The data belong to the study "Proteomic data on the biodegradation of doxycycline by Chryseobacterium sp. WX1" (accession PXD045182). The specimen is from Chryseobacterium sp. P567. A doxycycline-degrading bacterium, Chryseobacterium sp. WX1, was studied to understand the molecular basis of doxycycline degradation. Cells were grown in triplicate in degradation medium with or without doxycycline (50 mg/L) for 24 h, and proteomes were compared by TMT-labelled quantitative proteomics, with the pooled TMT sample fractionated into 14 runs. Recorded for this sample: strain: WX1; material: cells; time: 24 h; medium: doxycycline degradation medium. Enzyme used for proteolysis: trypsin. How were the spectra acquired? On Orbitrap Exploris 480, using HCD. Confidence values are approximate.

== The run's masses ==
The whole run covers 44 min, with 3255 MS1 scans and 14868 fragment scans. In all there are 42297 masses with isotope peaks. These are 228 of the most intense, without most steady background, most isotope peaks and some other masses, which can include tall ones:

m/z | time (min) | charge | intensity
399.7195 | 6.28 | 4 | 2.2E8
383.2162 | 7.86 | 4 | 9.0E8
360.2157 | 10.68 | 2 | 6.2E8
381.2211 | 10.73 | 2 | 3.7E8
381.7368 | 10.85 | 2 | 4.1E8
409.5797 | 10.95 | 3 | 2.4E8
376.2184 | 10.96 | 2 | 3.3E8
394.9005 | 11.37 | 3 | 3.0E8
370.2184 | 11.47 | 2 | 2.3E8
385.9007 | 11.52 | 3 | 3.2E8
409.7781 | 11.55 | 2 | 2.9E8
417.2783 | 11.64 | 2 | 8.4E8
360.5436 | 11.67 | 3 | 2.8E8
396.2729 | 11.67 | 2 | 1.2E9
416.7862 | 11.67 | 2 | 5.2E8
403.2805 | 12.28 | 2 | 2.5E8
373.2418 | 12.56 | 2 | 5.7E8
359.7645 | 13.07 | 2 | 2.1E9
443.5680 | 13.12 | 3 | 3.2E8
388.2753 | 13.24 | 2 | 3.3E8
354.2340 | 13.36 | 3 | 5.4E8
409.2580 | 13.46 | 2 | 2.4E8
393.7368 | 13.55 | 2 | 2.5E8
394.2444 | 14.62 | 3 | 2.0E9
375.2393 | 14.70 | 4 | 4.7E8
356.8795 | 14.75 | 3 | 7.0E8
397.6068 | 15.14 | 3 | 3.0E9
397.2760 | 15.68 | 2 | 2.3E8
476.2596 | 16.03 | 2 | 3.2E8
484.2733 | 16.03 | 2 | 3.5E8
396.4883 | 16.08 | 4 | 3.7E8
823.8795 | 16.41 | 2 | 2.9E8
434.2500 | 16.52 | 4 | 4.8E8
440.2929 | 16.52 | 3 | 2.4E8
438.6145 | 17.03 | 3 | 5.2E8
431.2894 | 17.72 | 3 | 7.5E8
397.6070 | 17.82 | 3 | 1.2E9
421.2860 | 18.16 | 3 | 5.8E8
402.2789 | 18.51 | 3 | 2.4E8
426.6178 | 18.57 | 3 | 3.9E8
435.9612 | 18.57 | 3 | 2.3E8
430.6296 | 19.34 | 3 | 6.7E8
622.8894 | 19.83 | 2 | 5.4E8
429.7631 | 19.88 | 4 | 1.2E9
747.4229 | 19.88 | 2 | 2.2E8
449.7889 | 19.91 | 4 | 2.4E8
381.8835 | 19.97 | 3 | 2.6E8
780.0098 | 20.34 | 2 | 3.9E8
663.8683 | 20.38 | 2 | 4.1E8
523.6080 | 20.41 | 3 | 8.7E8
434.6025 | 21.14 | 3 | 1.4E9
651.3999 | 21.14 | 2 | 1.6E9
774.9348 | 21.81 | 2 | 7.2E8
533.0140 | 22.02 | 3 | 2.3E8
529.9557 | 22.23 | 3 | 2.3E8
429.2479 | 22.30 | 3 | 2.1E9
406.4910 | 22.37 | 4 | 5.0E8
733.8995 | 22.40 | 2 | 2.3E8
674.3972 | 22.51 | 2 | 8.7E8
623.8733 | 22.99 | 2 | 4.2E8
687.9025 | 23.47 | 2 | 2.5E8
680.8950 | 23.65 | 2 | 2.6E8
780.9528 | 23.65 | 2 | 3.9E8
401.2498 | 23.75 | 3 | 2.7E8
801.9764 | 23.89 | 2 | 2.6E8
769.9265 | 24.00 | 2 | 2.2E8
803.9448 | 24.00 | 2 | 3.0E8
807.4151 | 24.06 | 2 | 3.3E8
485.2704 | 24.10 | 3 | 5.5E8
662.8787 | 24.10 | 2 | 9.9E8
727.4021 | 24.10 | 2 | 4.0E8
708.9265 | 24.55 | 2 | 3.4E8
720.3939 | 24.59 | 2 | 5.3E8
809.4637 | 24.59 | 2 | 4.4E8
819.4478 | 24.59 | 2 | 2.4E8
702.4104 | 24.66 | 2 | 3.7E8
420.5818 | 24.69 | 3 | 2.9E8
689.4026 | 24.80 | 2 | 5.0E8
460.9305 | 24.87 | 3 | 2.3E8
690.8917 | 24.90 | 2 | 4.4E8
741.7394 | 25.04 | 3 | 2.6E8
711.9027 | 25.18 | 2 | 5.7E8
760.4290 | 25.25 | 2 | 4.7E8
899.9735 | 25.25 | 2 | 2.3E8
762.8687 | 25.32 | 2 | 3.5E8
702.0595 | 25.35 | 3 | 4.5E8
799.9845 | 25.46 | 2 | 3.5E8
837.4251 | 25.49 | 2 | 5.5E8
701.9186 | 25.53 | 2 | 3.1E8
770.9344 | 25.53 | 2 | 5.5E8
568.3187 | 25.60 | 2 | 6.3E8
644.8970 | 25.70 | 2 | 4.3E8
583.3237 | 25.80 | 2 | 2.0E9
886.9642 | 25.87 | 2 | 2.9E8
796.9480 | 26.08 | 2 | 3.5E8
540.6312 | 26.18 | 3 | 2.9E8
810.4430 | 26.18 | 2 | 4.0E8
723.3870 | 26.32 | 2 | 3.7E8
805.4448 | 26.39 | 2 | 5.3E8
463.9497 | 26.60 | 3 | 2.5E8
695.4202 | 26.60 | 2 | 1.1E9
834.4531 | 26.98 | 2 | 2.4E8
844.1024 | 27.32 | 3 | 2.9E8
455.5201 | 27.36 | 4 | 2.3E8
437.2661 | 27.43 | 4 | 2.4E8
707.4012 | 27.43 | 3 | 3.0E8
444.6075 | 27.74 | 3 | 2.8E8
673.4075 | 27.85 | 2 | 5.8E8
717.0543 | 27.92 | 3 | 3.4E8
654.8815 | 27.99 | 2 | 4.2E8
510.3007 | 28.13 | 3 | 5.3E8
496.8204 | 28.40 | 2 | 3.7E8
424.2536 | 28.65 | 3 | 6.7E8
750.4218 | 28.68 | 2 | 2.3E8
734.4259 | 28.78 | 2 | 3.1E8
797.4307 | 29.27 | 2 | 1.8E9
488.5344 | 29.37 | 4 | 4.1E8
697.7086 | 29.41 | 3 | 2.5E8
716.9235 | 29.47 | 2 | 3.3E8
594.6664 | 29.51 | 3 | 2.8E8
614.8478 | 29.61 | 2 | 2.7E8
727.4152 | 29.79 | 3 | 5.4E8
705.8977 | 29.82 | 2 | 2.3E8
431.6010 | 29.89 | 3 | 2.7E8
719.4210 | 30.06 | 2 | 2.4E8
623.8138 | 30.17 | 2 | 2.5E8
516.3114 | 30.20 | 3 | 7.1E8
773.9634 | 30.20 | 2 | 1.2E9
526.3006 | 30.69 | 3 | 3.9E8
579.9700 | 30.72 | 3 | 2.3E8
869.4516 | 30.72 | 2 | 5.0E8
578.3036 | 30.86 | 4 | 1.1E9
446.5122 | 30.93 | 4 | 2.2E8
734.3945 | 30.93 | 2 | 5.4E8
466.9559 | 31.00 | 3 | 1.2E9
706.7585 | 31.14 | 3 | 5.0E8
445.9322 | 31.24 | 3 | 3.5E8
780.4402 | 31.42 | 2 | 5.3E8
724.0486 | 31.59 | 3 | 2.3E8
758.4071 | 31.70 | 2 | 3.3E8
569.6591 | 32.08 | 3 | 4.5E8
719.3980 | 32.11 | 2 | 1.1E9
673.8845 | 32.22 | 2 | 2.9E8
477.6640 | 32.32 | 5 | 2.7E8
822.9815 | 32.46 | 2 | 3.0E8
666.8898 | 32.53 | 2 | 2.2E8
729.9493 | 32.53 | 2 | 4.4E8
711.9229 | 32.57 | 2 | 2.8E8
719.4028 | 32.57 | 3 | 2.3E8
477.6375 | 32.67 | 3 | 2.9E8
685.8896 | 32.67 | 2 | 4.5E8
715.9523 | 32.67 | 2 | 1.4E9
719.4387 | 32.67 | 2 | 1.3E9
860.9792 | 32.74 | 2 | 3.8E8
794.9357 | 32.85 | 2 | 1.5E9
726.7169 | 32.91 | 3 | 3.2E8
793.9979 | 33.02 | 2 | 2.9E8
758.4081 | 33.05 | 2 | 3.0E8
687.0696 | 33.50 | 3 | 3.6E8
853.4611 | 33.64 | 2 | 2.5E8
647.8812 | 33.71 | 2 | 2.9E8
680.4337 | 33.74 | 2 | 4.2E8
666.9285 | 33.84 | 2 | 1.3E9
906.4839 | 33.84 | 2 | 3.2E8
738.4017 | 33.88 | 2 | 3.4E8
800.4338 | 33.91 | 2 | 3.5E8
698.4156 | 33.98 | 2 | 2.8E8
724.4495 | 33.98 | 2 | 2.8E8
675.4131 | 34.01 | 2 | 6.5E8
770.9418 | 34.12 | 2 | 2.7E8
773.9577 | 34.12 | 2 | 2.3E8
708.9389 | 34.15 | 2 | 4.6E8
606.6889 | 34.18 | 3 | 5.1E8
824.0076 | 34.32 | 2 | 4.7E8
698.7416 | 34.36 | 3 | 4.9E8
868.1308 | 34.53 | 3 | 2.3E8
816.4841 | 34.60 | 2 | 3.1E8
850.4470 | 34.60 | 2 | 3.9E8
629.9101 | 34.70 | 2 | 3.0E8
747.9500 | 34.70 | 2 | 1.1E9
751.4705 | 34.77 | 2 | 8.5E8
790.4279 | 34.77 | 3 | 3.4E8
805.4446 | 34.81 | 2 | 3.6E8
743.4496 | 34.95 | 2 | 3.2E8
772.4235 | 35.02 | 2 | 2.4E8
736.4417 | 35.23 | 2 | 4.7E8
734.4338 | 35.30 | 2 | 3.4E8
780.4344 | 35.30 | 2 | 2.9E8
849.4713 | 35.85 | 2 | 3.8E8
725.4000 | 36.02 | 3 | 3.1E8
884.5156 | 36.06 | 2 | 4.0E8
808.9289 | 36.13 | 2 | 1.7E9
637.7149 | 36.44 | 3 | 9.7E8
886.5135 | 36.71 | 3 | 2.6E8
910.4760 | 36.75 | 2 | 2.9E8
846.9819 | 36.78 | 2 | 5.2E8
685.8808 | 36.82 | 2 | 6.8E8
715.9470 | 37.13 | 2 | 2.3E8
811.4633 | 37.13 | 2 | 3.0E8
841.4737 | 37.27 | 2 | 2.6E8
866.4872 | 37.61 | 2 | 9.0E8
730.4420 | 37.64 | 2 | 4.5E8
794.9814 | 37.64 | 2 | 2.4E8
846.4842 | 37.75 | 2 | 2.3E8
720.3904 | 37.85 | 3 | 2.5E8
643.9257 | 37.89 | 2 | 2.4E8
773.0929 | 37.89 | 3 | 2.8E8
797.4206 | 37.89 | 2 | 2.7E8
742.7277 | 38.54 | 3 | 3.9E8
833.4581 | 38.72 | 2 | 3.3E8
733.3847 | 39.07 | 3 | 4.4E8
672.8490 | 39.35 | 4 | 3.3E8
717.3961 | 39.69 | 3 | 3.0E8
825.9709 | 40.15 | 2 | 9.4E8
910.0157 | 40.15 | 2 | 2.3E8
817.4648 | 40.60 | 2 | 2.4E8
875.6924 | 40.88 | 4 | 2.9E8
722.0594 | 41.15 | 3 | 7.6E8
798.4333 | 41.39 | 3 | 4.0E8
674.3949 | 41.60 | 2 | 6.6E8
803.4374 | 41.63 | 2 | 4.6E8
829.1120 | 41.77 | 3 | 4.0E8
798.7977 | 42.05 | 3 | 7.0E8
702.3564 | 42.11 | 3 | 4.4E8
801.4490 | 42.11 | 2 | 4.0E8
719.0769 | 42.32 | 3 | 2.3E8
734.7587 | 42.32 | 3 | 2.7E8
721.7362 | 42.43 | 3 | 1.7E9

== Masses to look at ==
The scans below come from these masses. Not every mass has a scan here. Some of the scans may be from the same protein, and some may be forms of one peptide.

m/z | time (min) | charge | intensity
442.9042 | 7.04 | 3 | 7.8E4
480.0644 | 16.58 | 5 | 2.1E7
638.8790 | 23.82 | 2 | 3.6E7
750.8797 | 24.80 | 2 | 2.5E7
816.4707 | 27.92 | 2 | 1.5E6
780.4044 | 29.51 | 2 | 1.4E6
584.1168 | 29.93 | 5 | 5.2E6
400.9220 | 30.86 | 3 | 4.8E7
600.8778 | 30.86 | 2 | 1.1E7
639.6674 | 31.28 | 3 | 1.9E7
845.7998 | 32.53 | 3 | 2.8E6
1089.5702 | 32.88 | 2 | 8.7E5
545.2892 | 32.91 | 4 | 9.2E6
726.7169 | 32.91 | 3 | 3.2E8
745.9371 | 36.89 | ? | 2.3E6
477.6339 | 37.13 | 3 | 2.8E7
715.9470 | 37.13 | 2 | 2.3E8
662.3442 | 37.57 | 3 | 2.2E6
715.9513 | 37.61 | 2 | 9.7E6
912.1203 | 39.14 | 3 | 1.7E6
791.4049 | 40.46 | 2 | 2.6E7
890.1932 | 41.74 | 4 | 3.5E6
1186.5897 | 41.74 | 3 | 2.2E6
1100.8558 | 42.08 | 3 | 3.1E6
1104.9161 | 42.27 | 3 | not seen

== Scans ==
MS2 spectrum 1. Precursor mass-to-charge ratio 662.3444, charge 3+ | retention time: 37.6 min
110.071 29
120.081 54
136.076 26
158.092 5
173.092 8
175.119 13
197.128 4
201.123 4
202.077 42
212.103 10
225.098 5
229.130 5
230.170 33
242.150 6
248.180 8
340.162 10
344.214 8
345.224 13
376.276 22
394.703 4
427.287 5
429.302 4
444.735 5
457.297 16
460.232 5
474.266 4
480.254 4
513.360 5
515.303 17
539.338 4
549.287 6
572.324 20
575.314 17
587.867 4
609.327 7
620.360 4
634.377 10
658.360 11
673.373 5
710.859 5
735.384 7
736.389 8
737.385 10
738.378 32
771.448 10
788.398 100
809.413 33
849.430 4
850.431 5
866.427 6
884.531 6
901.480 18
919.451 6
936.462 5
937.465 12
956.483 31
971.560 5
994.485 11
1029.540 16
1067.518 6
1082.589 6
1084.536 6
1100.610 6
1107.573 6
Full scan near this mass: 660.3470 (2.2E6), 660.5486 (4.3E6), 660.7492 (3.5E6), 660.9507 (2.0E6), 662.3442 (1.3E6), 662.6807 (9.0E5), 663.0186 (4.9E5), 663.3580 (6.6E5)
Assignments:
  175.119 y1
  345.224 y3
  474.266 y4
  575.314 y5
  738.378 y6
  809.413 y7
  956.483 y8
  1084.536 y9
  344.214 b1
  457.297 b2
  572.324 b3
  673.373 b4
  788.398 b5
  901.480 b6
  1029.540 b7
  158.092 y1-NH3
  1067.518 y9-NH3
  429.302 a2
  242.150 internal LQ
  120.081 imm(F)
  136.076 imm(Y)
  230.170 whole tag
First choice: (tmt)-NIDTDLQFAYTEGIR - firm, 99%
Source protein: Fructose-bisphosphate aldolase (fbaA, A0A411DRX4, Chryseobacterium indologenes)

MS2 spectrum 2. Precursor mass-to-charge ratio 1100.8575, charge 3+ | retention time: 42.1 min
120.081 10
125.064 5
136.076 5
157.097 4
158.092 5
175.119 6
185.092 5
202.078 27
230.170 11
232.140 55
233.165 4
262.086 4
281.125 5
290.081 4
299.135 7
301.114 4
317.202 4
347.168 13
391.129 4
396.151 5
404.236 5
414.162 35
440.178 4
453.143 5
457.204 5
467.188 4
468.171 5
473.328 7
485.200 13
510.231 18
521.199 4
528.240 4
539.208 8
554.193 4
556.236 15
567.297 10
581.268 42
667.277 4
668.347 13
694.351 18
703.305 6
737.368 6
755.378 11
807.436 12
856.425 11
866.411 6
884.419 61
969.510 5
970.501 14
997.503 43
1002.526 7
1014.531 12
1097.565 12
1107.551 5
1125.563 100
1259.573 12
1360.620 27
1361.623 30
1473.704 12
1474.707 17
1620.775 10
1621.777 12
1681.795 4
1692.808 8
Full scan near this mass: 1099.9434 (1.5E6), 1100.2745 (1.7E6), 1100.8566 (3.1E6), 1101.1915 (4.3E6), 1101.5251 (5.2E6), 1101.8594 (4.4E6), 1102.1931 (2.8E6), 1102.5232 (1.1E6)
Assignments:
  175.119 y1
  232.140 y2
  347.168 y3
  510.231 y4
  581.268 y5
  694.351 y6
  807.436 y7
  970.501 y8
  1259.573 y10
  1360.620 y11
  1473.704 y12
  1620.775 y13
  317.202 b1
  404.236 b2
  567.297 b3
  668.347 b4
  755.378 b5
  884.419 b6
  997.503 b7
  1125.563 b8
  158.092 y1-NH3
  866.411 b6-H2O
  1107.551 b8-H2O
  856.425 a6
  969.510 a7
  1097.565 a8
  157.097 internal PS-CO
  185.092 internal PS
  262.086 internal TC(cam)
  281.125 internal PSN-H2O
  290.081 internal C(cam)E
  299.135 internal PSN
  301.114 internal NDA
  391.129 internal TC(cam)E
  414.162 internal PSND
  453.143 internal C(cam)EY
  485.200 internal PSNDA
  554.193 internal TC(cam)EY
  556.236 internal PSNDAA
  120.081 imm(F)
  136.076 imm(Y)
  230.170 whole tag
  1361.623 y11 13C
  1474.707 y12 13C
  1621.777 y13 13C
First choice: (tmt)-SSYTSELQPSNDAAFITC(cam)EYLIAYDGR - firm, 99%
Source protein: LUD domain-containing protein (EU348_17700, A0A411DRC5, Chryseobacterium indologenes)

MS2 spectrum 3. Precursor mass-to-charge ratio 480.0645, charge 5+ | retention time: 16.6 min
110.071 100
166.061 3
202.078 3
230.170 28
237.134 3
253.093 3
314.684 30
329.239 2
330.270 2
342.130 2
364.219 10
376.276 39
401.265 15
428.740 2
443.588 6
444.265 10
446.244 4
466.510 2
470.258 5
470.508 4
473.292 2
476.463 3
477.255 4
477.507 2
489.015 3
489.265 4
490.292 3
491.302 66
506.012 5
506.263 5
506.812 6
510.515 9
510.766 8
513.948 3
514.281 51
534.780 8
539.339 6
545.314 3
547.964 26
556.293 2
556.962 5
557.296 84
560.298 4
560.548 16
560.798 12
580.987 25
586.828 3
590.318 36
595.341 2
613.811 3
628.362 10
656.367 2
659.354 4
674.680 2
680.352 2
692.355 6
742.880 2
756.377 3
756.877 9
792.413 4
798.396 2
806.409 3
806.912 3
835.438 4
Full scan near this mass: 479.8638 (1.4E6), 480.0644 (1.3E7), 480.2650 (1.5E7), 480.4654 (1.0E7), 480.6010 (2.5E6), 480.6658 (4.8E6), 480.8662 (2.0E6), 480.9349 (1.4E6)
Assignments:
  376.276 y1
  491.302 y2
  628.362 y3
  314.684 y3²⁺
  364.219 y4²⁺
  428.740 y5²⁺
  534.780 y7²⁺
  798.396 y11²⁺
  329.239 b1
  444.265 b2
  401.265 b3²⁺
  506.812 b5²⁺
  586.828 b6²⁺
  443.588 b7³⁺
  514.281 b9³⁺
  835.438 b10²⁺
  557.296 b10³⁺
  590.318 b11³⁺
  473.292 y2-H2O
  656.367 b7-NH3²⁺
  476.463 precursor-H2O⁵⁺
  237.134 internal VH
  253.093 internal HD
  342.130 internal PDE
  110.071 imm(H)
  230.170 whole tag
First choice: (tmt)-VDK(tmt)PNC(cam)RPDEVHDK(tmt) - firm, 99%
Source protein: Large ribosomal subunit assembly factor BipA (typA, A0A411DHI4, Chryseobacterium indologenes)

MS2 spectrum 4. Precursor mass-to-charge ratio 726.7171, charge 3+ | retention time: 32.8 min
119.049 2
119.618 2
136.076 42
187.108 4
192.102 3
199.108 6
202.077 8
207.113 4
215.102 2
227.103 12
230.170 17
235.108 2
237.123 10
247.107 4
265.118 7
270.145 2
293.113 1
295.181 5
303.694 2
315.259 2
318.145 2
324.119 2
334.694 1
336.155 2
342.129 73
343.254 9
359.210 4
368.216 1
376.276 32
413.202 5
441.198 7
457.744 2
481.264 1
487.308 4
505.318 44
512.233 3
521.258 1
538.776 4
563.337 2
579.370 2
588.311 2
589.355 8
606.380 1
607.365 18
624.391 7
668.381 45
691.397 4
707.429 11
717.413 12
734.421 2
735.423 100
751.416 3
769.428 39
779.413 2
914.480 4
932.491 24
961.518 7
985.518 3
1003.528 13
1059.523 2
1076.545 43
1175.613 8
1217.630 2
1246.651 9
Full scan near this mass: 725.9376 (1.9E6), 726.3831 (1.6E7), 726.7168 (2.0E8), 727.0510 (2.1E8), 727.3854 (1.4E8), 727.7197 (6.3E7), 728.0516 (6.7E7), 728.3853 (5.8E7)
Assignments:
  376.276 y1
  505.318 y2
  668.381 y3
  334.694 y3²⁺
  769.428 y4
  932.491 y5
  1003.528 y6
  1217.630 y8
  343.254 b1
  607.365 b3
  735.423 b4
  961.518 b6
  1076.545 b7
  1175.613 b8
  1246.651 b9
  487.308 y2-H2O
  751.416 y4-H2O
  914.480 y5-H2O
  457.744 y5-H2O²⁺
  985.518 y6-H2O
  589.355 b3-H2O
  717.413 b4-H2O
  1059.523 b7-NH3
  315.259 a1
  579.370 a3
  707.429 a4
  187.108 internal DV-CO
  199.108 internal PE-CO
  207.113 internal AY-CO
  215.102 internal DV
  227.103 internal PE
  235.108 internal AY
  237.123 internal YT-CO
  247.107 internal YT-H2O
  265.118 internal YT
  293.113 internal YE
  318.145 internal AYT-H2O
  324.119 internal PED-H2O
  336.155 internal AYT
  342.129 internal PED
  441.198 internal PEDV
  512.233 internal PEDVA
  136.076 imm(Y)
  230.170 whole tag
First choice: (tmt)-LYTQPEDVAYTYEK(tmt) - firm, 99%
Source protein: Fructose-bisphosphate aldolase (fbaA, A0A411DRX4, Chryseobacterium indologenes)

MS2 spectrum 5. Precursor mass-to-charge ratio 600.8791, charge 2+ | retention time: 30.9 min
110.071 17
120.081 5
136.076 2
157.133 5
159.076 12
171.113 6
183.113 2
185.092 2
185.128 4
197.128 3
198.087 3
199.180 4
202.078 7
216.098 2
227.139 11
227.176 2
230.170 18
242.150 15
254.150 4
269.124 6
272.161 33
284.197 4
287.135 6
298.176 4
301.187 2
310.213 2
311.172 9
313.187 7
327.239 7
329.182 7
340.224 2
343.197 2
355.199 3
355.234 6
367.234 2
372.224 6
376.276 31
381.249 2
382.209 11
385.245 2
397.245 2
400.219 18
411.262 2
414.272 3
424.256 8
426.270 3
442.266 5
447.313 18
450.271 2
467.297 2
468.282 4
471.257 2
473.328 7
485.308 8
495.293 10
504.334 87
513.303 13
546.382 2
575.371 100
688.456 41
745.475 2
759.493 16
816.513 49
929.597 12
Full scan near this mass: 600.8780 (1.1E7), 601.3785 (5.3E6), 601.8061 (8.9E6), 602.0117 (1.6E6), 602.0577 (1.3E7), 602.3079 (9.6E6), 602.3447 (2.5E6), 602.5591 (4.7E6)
Assignments:
  376.276 y1
  447.313 y2
  504.334 y3
  575.371 y4
  688.456 y5
  759.493 y6
  816.513 y7
  929.597 y8
  159.076 b2
  272.161 b3
  385.245 b4
  442.266 b5
  513.303 b6
  254.150 b3-H2O
  367.234 b4-H2O
  424.256 b5-H2O
  495.293 b6-H2O
  414.272 a5
  485.308 a6
  157.133 internal AI-CO
  171.113 internal LG
  185.128 internal AI
  199.180 internal IL-CO
  227.176 internal IL
  242.150 internal LGA
  284.197 internal ILG
  313.187 internal GAIA
  355.234 internal AILG
  230.170 whole tag
First choice: SAILGAIAGAK(tmt) - firm, 99%
Source protein: Fructose-bisphosphate aldolase (fbaA, A0A411DRX4, Chryseobacterium indologenes)

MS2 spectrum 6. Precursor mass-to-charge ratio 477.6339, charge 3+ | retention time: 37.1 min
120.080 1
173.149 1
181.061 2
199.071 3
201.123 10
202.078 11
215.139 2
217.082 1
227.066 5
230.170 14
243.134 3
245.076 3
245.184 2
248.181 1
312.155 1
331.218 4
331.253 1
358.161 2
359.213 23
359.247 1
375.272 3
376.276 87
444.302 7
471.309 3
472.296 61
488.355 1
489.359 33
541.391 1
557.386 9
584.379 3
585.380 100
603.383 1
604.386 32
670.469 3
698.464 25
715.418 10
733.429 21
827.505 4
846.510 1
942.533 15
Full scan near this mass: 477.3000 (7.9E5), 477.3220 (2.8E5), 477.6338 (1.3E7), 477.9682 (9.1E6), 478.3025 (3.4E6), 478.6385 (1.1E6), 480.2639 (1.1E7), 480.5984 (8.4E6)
Assignments:
  376.276 y1
  489.359 y2
  245.184 y2²⁺
  604.386 y3
  733.429 y4
  846.510 y5
  359.213 b1
  472.296 b2
  585.380 b3
  698.464 b4
  827.505 b5
  942.533 b6
  359.247 y1-NH3
  715.418 y4-H2O
  331.218 a1
  444.302 a2
  557.386 a3
  670.469 a4
  215.139 internal IE-CO
  217.082 internal ED-CO
  227.066 internal ED-H2O
  243.134 internal IE
  245.076 internal ED
  358.161 internal IED
  230.170 whole tag
First choice: (tmt)-EILIEDIK(tmt) - firm, 99%
Source protein: SCO family protein (EU348_12605, A0A411DU77, Chryseobacterium indologenes)

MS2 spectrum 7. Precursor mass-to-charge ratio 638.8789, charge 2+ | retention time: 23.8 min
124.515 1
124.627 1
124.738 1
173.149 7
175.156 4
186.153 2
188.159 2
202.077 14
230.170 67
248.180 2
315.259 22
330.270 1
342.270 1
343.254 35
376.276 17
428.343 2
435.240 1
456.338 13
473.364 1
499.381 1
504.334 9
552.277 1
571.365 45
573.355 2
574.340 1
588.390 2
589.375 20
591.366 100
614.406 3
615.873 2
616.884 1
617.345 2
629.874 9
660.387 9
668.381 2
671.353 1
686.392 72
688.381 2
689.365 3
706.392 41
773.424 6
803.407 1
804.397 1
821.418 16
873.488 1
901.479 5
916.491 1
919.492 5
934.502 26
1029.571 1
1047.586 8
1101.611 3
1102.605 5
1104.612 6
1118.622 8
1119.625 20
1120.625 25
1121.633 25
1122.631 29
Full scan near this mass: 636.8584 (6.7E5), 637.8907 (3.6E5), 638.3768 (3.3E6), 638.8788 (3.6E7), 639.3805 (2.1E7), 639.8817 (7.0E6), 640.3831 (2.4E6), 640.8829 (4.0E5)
Assignments:
  376.276 y1
  504.334 y2
  591.366 y3
  706.392 y4
  821.418 y5
  934.502 y6
  343.254 b1
  456.338 b2
  571.365 b3
  686.392 b4
  773.424 b5
  901.479 b6
  573.355 y3-H2O
  574.340 y3-NH3
  688.381 y4-H2O
  689.365 y4-NH3
  803.407 y5-H2O
  804.397 y5-NH3
  916.491 y6-H2O
  668.381 b4-H2O
  315.259 a1
  428.343 a2
  873.488 a6
  629.874 precursor-H2O²⁺
  230.170 whole tag
First choice: (tmt)-ILDN(deam)SQK(tmt) - firm, 99%
Source protein: Fructose-bisphosphate aldolase (fbaA, A0A411DRX4, Chryseobacterium indologenes)

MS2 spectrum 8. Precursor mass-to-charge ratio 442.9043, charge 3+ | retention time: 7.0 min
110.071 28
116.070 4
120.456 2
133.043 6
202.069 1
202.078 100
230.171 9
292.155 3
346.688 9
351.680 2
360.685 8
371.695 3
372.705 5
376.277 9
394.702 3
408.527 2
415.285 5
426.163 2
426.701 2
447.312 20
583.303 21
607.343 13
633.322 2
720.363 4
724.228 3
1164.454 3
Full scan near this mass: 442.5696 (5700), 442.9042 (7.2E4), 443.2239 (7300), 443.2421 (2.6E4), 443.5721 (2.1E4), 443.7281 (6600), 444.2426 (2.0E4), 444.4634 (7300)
Assignments:
  376.277 y1
  447.312 y2
  607.343 y3
  372.705 y4²⁺
  583.303 b3
  292.155 b3²⁺
  720.363 b4
  360.685 b4²⁺
  351.680 b4-H2O²⁺
  110.071 imm(H)
  133.043 imm(C(cam))
  230.171 whole tag
First choice: (tmt)-HTDHC(cam)AK(tmt) - good, 95%
Source protein: Fructose-bisphosphate aldolase (fbaA, A0A411DRX4, Chryseobacterium indologenes)

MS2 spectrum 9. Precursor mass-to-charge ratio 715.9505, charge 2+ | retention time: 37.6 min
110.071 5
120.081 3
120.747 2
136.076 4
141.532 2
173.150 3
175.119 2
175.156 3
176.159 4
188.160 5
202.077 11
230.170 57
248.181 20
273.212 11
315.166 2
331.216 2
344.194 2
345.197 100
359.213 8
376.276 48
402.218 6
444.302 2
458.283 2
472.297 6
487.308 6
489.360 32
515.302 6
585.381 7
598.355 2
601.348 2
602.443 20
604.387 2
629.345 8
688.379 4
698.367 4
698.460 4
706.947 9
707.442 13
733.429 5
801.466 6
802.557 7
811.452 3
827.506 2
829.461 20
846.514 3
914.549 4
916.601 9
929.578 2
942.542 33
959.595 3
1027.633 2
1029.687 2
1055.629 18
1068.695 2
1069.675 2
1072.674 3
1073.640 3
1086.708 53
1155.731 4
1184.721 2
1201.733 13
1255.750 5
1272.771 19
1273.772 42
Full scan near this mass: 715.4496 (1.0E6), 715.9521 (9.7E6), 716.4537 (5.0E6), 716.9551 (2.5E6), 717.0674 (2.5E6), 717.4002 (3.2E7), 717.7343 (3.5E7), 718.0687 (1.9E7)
The same neutral mass as scan 6, at another charge. Shared peaks include that scan's b4, b5, b6, y1, y2, y3, y4 and y5.
Assignments:
  376.276 y1
  489.360 y2
  604.387 y3
  733.429 y4
  846.514 y5
  959.595 y6
  1072.674 y7
  359.213 b1
  472.297 b2
  585.381 b3
  698.460 b4
  827.506 b5
  942.542 b6
  331.216 a1
  444.302 a2
  706.947 precursor-H2O²⁺
  230.170 whole tag
  707.442 precursor-H2O²⁺ 13C
First choice: (tmt)-EILIEDIK(tmt) - firm, 99%
Source protein: SCO family protein (EU348_12605, A0A411DU77, Chryseobacterium indologenes)

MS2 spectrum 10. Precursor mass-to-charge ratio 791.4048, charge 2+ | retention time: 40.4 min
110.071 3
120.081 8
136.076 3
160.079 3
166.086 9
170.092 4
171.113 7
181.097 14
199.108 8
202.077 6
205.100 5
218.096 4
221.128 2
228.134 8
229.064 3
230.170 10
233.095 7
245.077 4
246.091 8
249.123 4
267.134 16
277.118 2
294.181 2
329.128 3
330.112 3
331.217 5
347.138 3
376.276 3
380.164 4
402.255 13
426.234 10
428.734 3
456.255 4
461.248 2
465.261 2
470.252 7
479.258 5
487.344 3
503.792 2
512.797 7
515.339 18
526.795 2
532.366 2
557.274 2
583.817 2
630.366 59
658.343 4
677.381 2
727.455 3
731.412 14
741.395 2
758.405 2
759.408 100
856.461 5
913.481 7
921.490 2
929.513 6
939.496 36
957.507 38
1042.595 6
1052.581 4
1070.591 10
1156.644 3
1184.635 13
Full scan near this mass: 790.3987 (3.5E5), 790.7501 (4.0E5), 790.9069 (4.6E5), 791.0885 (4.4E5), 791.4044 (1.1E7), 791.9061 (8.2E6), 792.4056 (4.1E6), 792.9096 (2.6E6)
Assignments:
  166.086 y1
  267.134 y2
  331.217 b1
  402.255 b2
  515.339 b3
  630.366 b4
  759.408 b5
  856.461 b6
  957.507 b7
  1070.591 b8
  1184.635 b9
  249.123 y2-H2O
  380.164 y3-H2O
  741.395 b5-H2O
  939.496 b7-H2O
  1052.581 b8-H2O
  487.344 a3
  731.412 a5
  929.513 a7
  1042.595 a8
  1156.644 a9
  171.113 internal PT-CO
  181.097 internal PT-H2O
  199.108 internal PT
  205.100 internal MT-CO
  218.096 internal NM-CO
  228.134 internal LN
  233.095 internal MT
  245.077 internal DE
  246.091 internal NM
  329.128 internal NMT-H2O
  347.138 internal NMT
  426.234 internal PTLN
  557.274 internal PTLNM
  120.081 imm(F)
  230.170 whole tag
First choice: (tmt)-TAIDEPTLNMTF - firm, 99%
Source protein: Large ribosomal subunit assembly factor BipA (typA, A0A411DHI4, Chryseobacterium indologenes)

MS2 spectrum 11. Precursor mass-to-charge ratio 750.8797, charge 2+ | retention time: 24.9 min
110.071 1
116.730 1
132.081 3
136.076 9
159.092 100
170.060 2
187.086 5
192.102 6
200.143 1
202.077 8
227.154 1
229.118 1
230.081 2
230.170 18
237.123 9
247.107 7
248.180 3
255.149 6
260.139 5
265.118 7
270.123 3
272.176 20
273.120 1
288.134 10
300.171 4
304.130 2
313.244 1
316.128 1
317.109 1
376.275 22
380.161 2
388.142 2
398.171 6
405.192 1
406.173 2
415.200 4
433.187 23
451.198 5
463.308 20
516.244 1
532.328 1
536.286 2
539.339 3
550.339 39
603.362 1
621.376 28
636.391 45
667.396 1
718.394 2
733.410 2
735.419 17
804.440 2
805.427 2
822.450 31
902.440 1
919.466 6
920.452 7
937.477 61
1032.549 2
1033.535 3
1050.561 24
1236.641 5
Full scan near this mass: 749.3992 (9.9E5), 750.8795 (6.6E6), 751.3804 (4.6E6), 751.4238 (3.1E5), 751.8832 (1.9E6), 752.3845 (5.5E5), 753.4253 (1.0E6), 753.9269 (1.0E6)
Assignments:
  376.275 y1
  463.308 y2
  550.339 y3
  621.376 y4
  735.419 y5
  822.450 y6
  937.477 y7
  1050.561 y8
  1236.641 y9
  265.118 b2
  451.198 b3
  532.328 y3-H2O
  603.362 y4-H2O
  718.394 y5-NH3
  804.440 y6-H2O
  805.427 y6-NH3
  919.466 y7-H2O
  920.452 y7-NH3
  1032.549 y8-H2O
  1033.535 y8-NH3
  247.107 b2-H2O
  433.187 b3-H2O
  237.123 a2
  229.118 internal ID
  260.139 internal TW-CO
  270.123 internal TW-H2O
  272.176 internal WI-CO
  273.120 internal SNA
  288.134 internal TW
  300.171 internal WI
  317.109 internal DSN
  415.200 internal WID
  516.244 internal TWID
  136.076 imm(Y)
  159.092 imm(W)
  230.170 whole tag
First choice: YTWIDSNASSK(tmt) - firm, 99%
Source protein: Uncharacterized protein (EG352_08000, A0AAD0YW11, Chryseobacterium indologenes)

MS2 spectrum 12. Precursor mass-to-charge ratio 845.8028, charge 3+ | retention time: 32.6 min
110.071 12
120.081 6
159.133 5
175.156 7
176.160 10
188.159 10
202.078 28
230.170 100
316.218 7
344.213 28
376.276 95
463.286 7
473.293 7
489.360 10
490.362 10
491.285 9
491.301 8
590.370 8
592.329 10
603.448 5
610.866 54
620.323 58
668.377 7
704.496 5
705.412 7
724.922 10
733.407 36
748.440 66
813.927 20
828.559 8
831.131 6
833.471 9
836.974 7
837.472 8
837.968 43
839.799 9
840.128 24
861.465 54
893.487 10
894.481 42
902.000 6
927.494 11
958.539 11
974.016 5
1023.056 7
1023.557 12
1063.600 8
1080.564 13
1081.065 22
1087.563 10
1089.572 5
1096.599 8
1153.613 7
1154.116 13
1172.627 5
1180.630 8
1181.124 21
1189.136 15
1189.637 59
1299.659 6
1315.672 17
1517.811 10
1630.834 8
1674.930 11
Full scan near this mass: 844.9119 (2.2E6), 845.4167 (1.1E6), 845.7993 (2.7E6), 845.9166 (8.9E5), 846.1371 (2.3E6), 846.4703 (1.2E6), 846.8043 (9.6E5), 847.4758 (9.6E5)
Assignments:
  376.276 y1
  491.301 y2
  590.370 y3
  748.440 y5
  610.866 y7²⁺
  668.377 y8²⁺
  724.922 y9²⁺
  1674.930 y11
  837.968 y11²⁺
  902.000 y12²⁺
  958.539 y13²⁺
  1096.599 y15²⁺
  344.213 b1
  491.285 b2
  620.323 b3
  733.407 b4
  861.465 b5
  1087.563 b7
  1315.672 b9
  836.974 b10²⁺
  894.481 b11²⁺
  1023.056 b14²⁺
  1080.564 b15²⁺
  473.293 y2-H2O
  893.487 y12-NH3²⁺
  316.218 a1
  463.286 a2
  592.329 a3
  705.412 a4
  833.471 a5
  839.799 precursor-H2O³⁺
  840.128 precursor-NH3³⁺
  927.494 internal PEIDK(tmt)N(deam)
  120.081 imm(F)
  230.170 whole tag
  837.472 b10²⁺ 13C
  1023.557 b14²⁺ 13C
  1081.065 b15²⁺ 13C
First choice: (tmt)-NFEIQPEIDK(tmt)N(deam)GTVDK(tmt) - firm, 99%
Source protein: Ribonuclease E/G (EU348_11650, A0A411DN56, Chryseobacterium indologenes)

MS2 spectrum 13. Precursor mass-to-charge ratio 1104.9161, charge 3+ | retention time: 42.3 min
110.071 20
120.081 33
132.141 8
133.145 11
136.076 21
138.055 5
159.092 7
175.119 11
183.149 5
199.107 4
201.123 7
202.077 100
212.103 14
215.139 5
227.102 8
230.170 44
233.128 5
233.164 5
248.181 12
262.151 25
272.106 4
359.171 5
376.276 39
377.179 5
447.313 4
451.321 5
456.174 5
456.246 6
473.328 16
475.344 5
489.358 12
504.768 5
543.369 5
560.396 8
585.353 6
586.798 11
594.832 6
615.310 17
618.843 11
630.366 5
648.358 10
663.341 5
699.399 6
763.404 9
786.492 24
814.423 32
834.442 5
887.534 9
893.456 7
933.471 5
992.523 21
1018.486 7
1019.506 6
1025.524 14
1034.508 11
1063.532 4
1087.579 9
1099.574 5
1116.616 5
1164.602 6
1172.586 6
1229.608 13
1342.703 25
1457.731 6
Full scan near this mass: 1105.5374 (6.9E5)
Assignments:
  376.276 y1
  489.358 y2
  560.396 y3
  786.492 y5
  887.534 y6
  1116.616 y8
  1457.731 y11
  585.353 b3
  699.399 b4
  814.423 b5
  1025.524 b7
  1172.586 b8
  1229.608 b9
  1342.703 b10
  543.369 y3-NH3
  1099.574 y8-NH3
  663.341 y10-NH3²⁺
  893.456 b6-H2O
  359.171 internal PNF
  456.174 internal DPEN
  120.081 imm(F)
  230.170 whole tag
First choice: (tmt)-NQINDPNFGIISISIDPENDTPEALK(tmt) - firm, 99%
Source protein: SCO family protein (EU348_12605, A0A411DU77, Chryseobacterium indologenes)

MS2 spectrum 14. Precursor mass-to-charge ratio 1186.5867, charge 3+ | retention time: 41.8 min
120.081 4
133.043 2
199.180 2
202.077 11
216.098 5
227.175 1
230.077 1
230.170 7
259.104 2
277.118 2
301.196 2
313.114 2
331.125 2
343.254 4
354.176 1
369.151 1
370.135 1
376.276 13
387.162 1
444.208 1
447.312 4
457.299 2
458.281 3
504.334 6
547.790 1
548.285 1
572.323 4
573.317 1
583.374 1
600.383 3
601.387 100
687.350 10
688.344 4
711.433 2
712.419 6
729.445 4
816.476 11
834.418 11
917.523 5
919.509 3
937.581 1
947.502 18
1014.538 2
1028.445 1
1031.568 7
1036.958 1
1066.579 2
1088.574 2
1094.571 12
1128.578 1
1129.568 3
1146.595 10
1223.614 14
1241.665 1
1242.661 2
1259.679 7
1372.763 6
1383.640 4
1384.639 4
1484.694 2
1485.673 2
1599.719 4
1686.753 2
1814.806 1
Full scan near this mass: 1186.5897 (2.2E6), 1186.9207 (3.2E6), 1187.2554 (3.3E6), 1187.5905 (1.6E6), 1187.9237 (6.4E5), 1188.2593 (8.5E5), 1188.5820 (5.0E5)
Assignments:
  376.276 y1
  447.312 y2
  504.334 y3
  601.387 y4
  301.196 y4²⁺
  729.445 y5
  816.476 y6
  917.523 y7
  1031.568 y8
  1146.595 y9
  1259.679 y10
  1372.763 y11
  343.254 b1
  457.299 b2
  572.323 b3
  687.350 b4
  834.418 b5
  947.502 b6
  1094.571 b7
  1223.614 b8
  1383.640 b9
  1484.694 b10
  1599.719 b11
  1686.753 b12
  1814.806 b13
  583.374 y4-H2O
  712.419 y5-NH3
  1014.538 y8-NH3
  1128.578 y9-H2O
  1129.568 y9-NH3
  1241.665 y10-H2O
  1242.661 y10-NH3
  919.509 a6
  1066.579 a7
  199.180 internal IL-CO
  216.098 internal SQ
  227.175 internal IL
  230.077 internal ND
  259.104 internal GNS
  277.118 internal FE
  313.114 internal N(deam)SQ-H2O
  331.125 internal N(deam)SQ
  354.176 internal QPGA
  387.162 internal SQGN
  444.208 internal LDNT
  120.081 imm(F)
  133.043 imm(C(cam))
  230.170 whole tag
  1384.639 b9 13C
First choice: (tmt)-INDDFLFEC(cam)TN(deam)SQGNSILLDNTSQPGAK(tmt) - good, 95%
Source protein: Disulfide bond formation regulator (AOB46_15400, A0A0N0IVF5, Chryseobacterium indologenes)

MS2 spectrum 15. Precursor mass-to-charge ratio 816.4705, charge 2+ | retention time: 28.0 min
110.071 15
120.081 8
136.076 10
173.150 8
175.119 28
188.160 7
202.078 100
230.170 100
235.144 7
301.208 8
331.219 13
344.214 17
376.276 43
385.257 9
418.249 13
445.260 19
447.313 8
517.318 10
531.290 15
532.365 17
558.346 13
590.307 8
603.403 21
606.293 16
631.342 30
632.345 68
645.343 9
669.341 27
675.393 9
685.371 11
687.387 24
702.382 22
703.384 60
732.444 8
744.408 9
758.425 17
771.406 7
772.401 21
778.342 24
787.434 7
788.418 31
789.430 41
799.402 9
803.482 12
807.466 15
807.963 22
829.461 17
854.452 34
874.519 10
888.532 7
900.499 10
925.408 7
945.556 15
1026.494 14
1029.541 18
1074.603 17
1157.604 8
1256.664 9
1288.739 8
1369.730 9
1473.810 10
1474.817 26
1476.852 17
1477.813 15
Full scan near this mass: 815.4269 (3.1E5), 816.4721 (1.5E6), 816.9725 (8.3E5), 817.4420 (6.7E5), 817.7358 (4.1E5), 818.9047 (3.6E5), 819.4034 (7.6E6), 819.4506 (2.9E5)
Assignments:
  376.276 y1
  532.365 y3
  603.403 y4
  732.444 y5
  803.482 y6
  874.519 y7
  945.556 y8
  1074.603 y9
  1288.739 y11
  344.214 b1
  445.260 b2
  558.346 b3
  687.387 b4
  758.425 b5
  829.461 b6
  900.499 b7
  1029.541 b8
  1157.604 b10
  1256.664 b11
  807.466 precursor-H2O²⁺
  807.963 precursor-NH3²⁺
  230.170 whole tag
First choice: (tmt)-NTIEAAAEAGVK(tmt) - firm, 99%
Source protein: NAD-dependent epimerase/dehydratase family protein (EU348_00750, A0A411DHE9, Chryseobacterium indologenes)

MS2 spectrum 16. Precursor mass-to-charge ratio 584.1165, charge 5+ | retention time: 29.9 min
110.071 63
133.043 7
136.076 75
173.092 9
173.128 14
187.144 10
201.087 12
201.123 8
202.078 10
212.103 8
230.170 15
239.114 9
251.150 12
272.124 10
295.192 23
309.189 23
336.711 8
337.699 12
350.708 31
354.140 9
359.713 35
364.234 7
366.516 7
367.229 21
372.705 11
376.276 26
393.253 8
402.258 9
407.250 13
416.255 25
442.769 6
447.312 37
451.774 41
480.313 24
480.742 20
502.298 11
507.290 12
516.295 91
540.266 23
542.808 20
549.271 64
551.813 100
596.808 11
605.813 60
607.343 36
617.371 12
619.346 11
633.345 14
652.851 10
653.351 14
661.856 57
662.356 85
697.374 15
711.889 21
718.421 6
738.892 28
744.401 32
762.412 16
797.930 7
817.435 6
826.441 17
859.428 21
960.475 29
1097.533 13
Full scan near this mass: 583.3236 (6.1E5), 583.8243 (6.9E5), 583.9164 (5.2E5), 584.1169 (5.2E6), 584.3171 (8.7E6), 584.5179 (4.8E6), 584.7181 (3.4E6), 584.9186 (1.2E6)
Against scan 8, this peptide measures about 1589.86 Da heavier. The peaks in common include that scan's y1, y2, y3 and y4²⁺.
Assignments:
  376.276 y1
  447.312 y2
  607.343 y3
  744.401 y4
  372.705 y4²⁺
  859.428 y5
  960.475 y6
  480.742 y6²⁺
  1097.533 y7
  549.271 y7²⁺
  366.516 y7³⁺
  605.813 y8²⁺
  662.356 y9²⁺
  711.889 y10²⁺
  762.412 y11²⁺
  797.930 y12²⁺
  826.441 y13²⁺
  367.229 b1
  480.313 b2
  617.371 b3
  309.189 b3²⁺
  718.421 b4
  359.713 b4²⁺
  416.255 b5²⁺
  451.774 b6²⁺
  516.295 b7²⁺
  551.813 b8²⁺
  633.345 b9²⁺
  661.856 b10²⁺
  697.374 b11²⁺
  540.266 y7-H2O²⁺
  596.808 y8-H2O²⁺
  653.351 y9-H2O²⁺
  817.435 y13-H2O²⁺
  350.708 b4-H2O²⁺
  407.250 b5-H2O²⁺
  442.769 b6-H2O²⁺
  507.290 b7-H2O²⁺
  542.808 b8-H2O²⁺
  652.851 b10-H2O²⁺
  738.892 b12-H2O²⁺
  173.092 internal AT
  173.128 internal TV-CO
  201.087 internal AE
  201.123 internal TV
  239.114 internal HT
  251.150 internal IH
  272.124 internal AEA
  354.140 internal HTD
  364.234 internal ILH
  110.071 imm(H)
  133.043 imm(C(cam))
  136.076 imm(Y)
  230.170 whole tag
First choice: (tmt)-HIHTLAEAYGATVILHTDHC(cam)AK(tmt) - firm, 99%
Source protein: Fructose-bisphosphate aldolase (fbaA, A0A411DRX4, Chryseobacterium indologenes)

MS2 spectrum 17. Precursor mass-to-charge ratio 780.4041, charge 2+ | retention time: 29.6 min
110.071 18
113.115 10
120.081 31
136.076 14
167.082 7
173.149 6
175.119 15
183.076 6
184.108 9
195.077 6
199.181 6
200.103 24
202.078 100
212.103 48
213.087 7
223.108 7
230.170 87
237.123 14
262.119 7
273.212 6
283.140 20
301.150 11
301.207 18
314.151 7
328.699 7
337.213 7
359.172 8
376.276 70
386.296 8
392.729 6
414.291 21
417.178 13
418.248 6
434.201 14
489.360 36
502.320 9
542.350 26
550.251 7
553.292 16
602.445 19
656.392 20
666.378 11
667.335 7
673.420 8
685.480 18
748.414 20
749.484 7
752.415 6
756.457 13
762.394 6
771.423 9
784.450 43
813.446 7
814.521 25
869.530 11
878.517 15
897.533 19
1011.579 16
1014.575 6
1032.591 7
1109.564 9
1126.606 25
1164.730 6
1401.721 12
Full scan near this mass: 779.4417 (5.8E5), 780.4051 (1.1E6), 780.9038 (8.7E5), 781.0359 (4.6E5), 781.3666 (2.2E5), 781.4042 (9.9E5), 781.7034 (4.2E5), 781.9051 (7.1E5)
Assignments:
  223.108 y2
  434.201 y4
  301.207 b1
  414.291 b2
  542.350 b3
  656.392 b4
  784.450 b5
  897.533 b6
  1011.579 b7
  1126.606 b8
  417.178 y4-NH3
  273.212 a1
  386.296 a2
  756.457 a5
  359.172 internal PNF
  120.081 imm(F)
  230.170 whole tag
First choice: (tmt)-AIQNQINDPNFG - firm, 99%
Source protein: SCO family protein (EU348_12605, A0A411DU77, Chryseobacterium indologenes)

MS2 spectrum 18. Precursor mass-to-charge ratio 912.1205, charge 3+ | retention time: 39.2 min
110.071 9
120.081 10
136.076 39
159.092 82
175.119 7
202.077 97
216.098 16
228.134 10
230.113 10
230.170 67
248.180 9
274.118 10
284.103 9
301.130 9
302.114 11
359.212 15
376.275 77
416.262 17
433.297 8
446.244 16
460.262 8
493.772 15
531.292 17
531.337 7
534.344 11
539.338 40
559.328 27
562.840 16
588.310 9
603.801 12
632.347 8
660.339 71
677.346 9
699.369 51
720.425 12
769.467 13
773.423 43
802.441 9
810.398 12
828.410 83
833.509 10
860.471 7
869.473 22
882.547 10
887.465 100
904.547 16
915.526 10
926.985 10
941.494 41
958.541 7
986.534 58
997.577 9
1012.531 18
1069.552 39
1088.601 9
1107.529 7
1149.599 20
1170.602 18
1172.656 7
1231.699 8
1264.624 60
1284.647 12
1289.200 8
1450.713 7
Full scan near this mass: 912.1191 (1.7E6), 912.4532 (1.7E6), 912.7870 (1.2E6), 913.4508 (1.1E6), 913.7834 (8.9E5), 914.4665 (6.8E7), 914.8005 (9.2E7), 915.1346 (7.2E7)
Assignments:
  376.275 y1
  539.338 y2
  699.369 y3
  828.410 y4
  941.494 y5
  1012.531 y6
  1069.552 y7
  1170.602 y8
  1284.647 y9
  359.212 b1
  460.262 b2
  531.292 b3
  660.339 b4
  773.423 b5
  887.465 b6
  986.534 b7
  1149.599 b8
  1264.624 b9
  1450.713 b10
  810.398 y4-H2O
  632.347 a4
  958.541 a7
  216.098 internal NT
  228.134 internal LN
  230.113 internal TGA
  274.118 internal DW-CO
  301.130 internal WN
  302.114 internal DW
  136.076 imm(Y)
  159.092 imm(W)
  230.170 whole tag
First choice: (tmt)-ETAELNVYDWNTGAIEC(cam)YK(tmt) - firm, 99%
Source protein: N-acetyltransferase (EG352_06340, A0AAD1DVP0, Chryseobacterium indologenes)

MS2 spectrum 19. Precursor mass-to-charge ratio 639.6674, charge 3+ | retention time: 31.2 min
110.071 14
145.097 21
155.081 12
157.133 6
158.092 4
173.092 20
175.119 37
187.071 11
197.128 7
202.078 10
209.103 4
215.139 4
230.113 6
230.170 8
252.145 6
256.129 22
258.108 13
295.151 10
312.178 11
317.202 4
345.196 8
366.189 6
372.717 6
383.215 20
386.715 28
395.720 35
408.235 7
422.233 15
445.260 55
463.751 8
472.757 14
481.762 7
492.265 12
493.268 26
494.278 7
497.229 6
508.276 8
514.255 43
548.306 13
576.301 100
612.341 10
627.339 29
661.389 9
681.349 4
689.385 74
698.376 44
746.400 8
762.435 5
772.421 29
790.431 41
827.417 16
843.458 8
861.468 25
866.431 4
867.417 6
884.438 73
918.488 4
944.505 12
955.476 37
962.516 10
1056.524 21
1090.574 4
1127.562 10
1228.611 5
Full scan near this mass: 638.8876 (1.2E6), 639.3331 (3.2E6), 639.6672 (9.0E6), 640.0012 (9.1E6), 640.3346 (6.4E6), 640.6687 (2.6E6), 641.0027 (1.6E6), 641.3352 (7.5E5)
Assignments:
  175.119 y1
  312.178 y2
  383.215 y3
  514.255 y4
  627.339 y5
  698.376 y6
  827.417 y7
  884.438 y8
  955.476 y9
  1056.524 y10
  1127.562 y11
  1228.611 y12
  317.202 b1
  445.260 b2
  576.301 b3
  689.385 b4
  790.431 b5
  861.468 b6
  962.516 b7
  1090.574 b9
  158.092 y1-NH3
  295.151 y2-NH3
  366.189 y3-NH3
  497.229 y4-NH3
  681.349 y6-NH3
  866.431 y8-H2O
  867.417 y8-NH3
  772.421 b5-H2O
  843.458 b6-H2O
  944.505 b7-H2O
  548.306 a3
  661.389 a4
  762.435 a5
  145.097 internal TA-CO
  155.081 internal TA-H2O
  173.092 internal TA
  187.071 internal GE
  197.128 internal LT-H2O
  209.103 internal AH
  215.139 internal LT
  230.113 internal TAG
  258.108 internal AGE
  110.071 imm(H)
  230.170 whole tag
First choice: (tmt)-SQMLTATAGEAIMAHR - firm, 99%
Source protein: Large ribosomal subunit assembly factor BipA (typA, A0A411DHI4, Chryseobacterium indologenes)

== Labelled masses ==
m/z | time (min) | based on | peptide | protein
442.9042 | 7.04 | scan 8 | (tmt)-HTDHC(cam)AK(tmt) | fbaA
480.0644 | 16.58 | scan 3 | (tmt)-VDK(tmt)PNC(cam)RPDEVHDK(tmt) | typA
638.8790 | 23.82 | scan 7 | (tmt)-ILDN(deam)SQK(tmt) | fbaA
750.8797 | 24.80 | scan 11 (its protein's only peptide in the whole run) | YTWIDSNASSK(tmt) | Uncharacterized protein (A0AAD0YW11) (rests on one peptide)
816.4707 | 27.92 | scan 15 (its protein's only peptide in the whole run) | (tmt)-NTIEAAAEAGVK(tmt) | NAD-dependent epimerase/dehydratase family protein (A0A411DHE9) (rests on one peptide)
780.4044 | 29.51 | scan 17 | (tmt)-AIQNQINDPNFG | SCO family protein (A0A411DU77)
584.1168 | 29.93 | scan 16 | (tmt)-HIHTLAEAYGATVILHTDHC(cam)AK(tmt) | fbaA
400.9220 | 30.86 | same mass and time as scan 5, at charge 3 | SAILGAIAGAK(tmt) | fbaA
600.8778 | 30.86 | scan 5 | SAILGAIAGAK(tmt) | fbaA
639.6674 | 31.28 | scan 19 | (tmt)-SQMLTATAGEAIMAHR | typA
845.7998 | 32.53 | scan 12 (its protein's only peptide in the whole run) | (tmt)-NFEIQPEIDK(tmt)N(deam)GTVDK(tmt) | Ribonuclease E/G (A0A411DN56) (rests on one peptide)
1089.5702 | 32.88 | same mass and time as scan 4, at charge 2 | (tmt)-LYTQPEDVAYTYEK(tmt) | fbaA
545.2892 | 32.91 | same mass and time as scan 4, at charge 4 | (tmt)-LYTQPEDVAYTYEK(tmt) | fbaA
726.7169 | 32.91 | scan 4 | (tmt)-LYTQPEDVAYTYEK(tmt) | fbaA
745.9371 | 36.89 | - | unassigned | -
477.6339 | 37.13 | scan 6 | (tmt)-EILIEDIK(tmt) | SCO family protein (A0A411DU77)
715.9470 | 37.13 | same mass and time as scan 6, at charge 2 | (tmt)-EILIEDIK(tmt) | SCO family protein (A0A411DU77)
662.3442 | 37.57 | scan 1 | (tmt)-NIDTDLQFAYTEGIR | fbaA
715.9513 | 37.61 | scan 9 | (tmt)-EILIEDIK(tmt) | SCO family protein (A0A411DU77)
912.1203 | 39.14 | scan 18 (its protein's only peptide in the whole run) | (tmt)-ETAELNVYDWNTGAIEC(cam)YK(tmt) | N-acetyltransferase (A0AAD1DVP0) (rests on one peptide)
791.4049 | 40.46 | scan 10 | (tmt)-TAIDEPTLNMTF | typA
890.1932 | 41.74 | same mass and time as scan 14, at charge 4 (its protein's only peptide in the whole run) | (tmt)-INDDFLFEC(cam)TN(deam)SQGNSILLDNTSQPGAK(tmt) | Disulfide bond formation regulator (A0A0N0IVF5) (rests on one peptide)
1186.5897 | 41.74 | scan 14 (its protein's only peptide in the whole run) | (tmt)-INDDFLFEC(cam)TN(deam)SQGNSILLDNTSQPGAK(tmt) | Disulfide bond formation regulator (A0A0N0IVF5) (rests on one peptide)
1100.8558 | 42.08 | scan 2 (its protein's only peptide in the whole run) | (tmt)-SSYTSELQPSNDAAFITC(cam)EYLIAYDGR | LUD domain-containing protein (A0A411DRC5) (rests on one peptide)
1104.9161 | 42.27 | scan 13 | (tmt)-NQINDPNFGIISISIDPENDTPEALK(tmt) | SCO family protein (A0A411DU77)

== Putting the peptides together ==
- Scans 1, 4, 5, 7, 8 and 16: 6 peptides of Fructose-bisphosphate aldolase (fbaA, A0A411DRX4, Chryseobacterium indologenes). These scans cover residues 78-110, 192-205, 237-243 and 283-297 of its 356 residues.
- Scans 3, 10 and 19: 3 peptides of Large ribosomal subunit assembly factor BipA (typA, A0A411DHI4, Chryseobacterium indologenes). These scans cover residues 129-142, 297-308 and 449-464 of its 601 residues.
- Scans 6, 9, 13 and 17: 3 peptides of SCO family protein (EU348_12605, A0A411DU77, Chryseobacterium indologenes). These scans cover residues 92-120 and 217-224 of its 228 residues.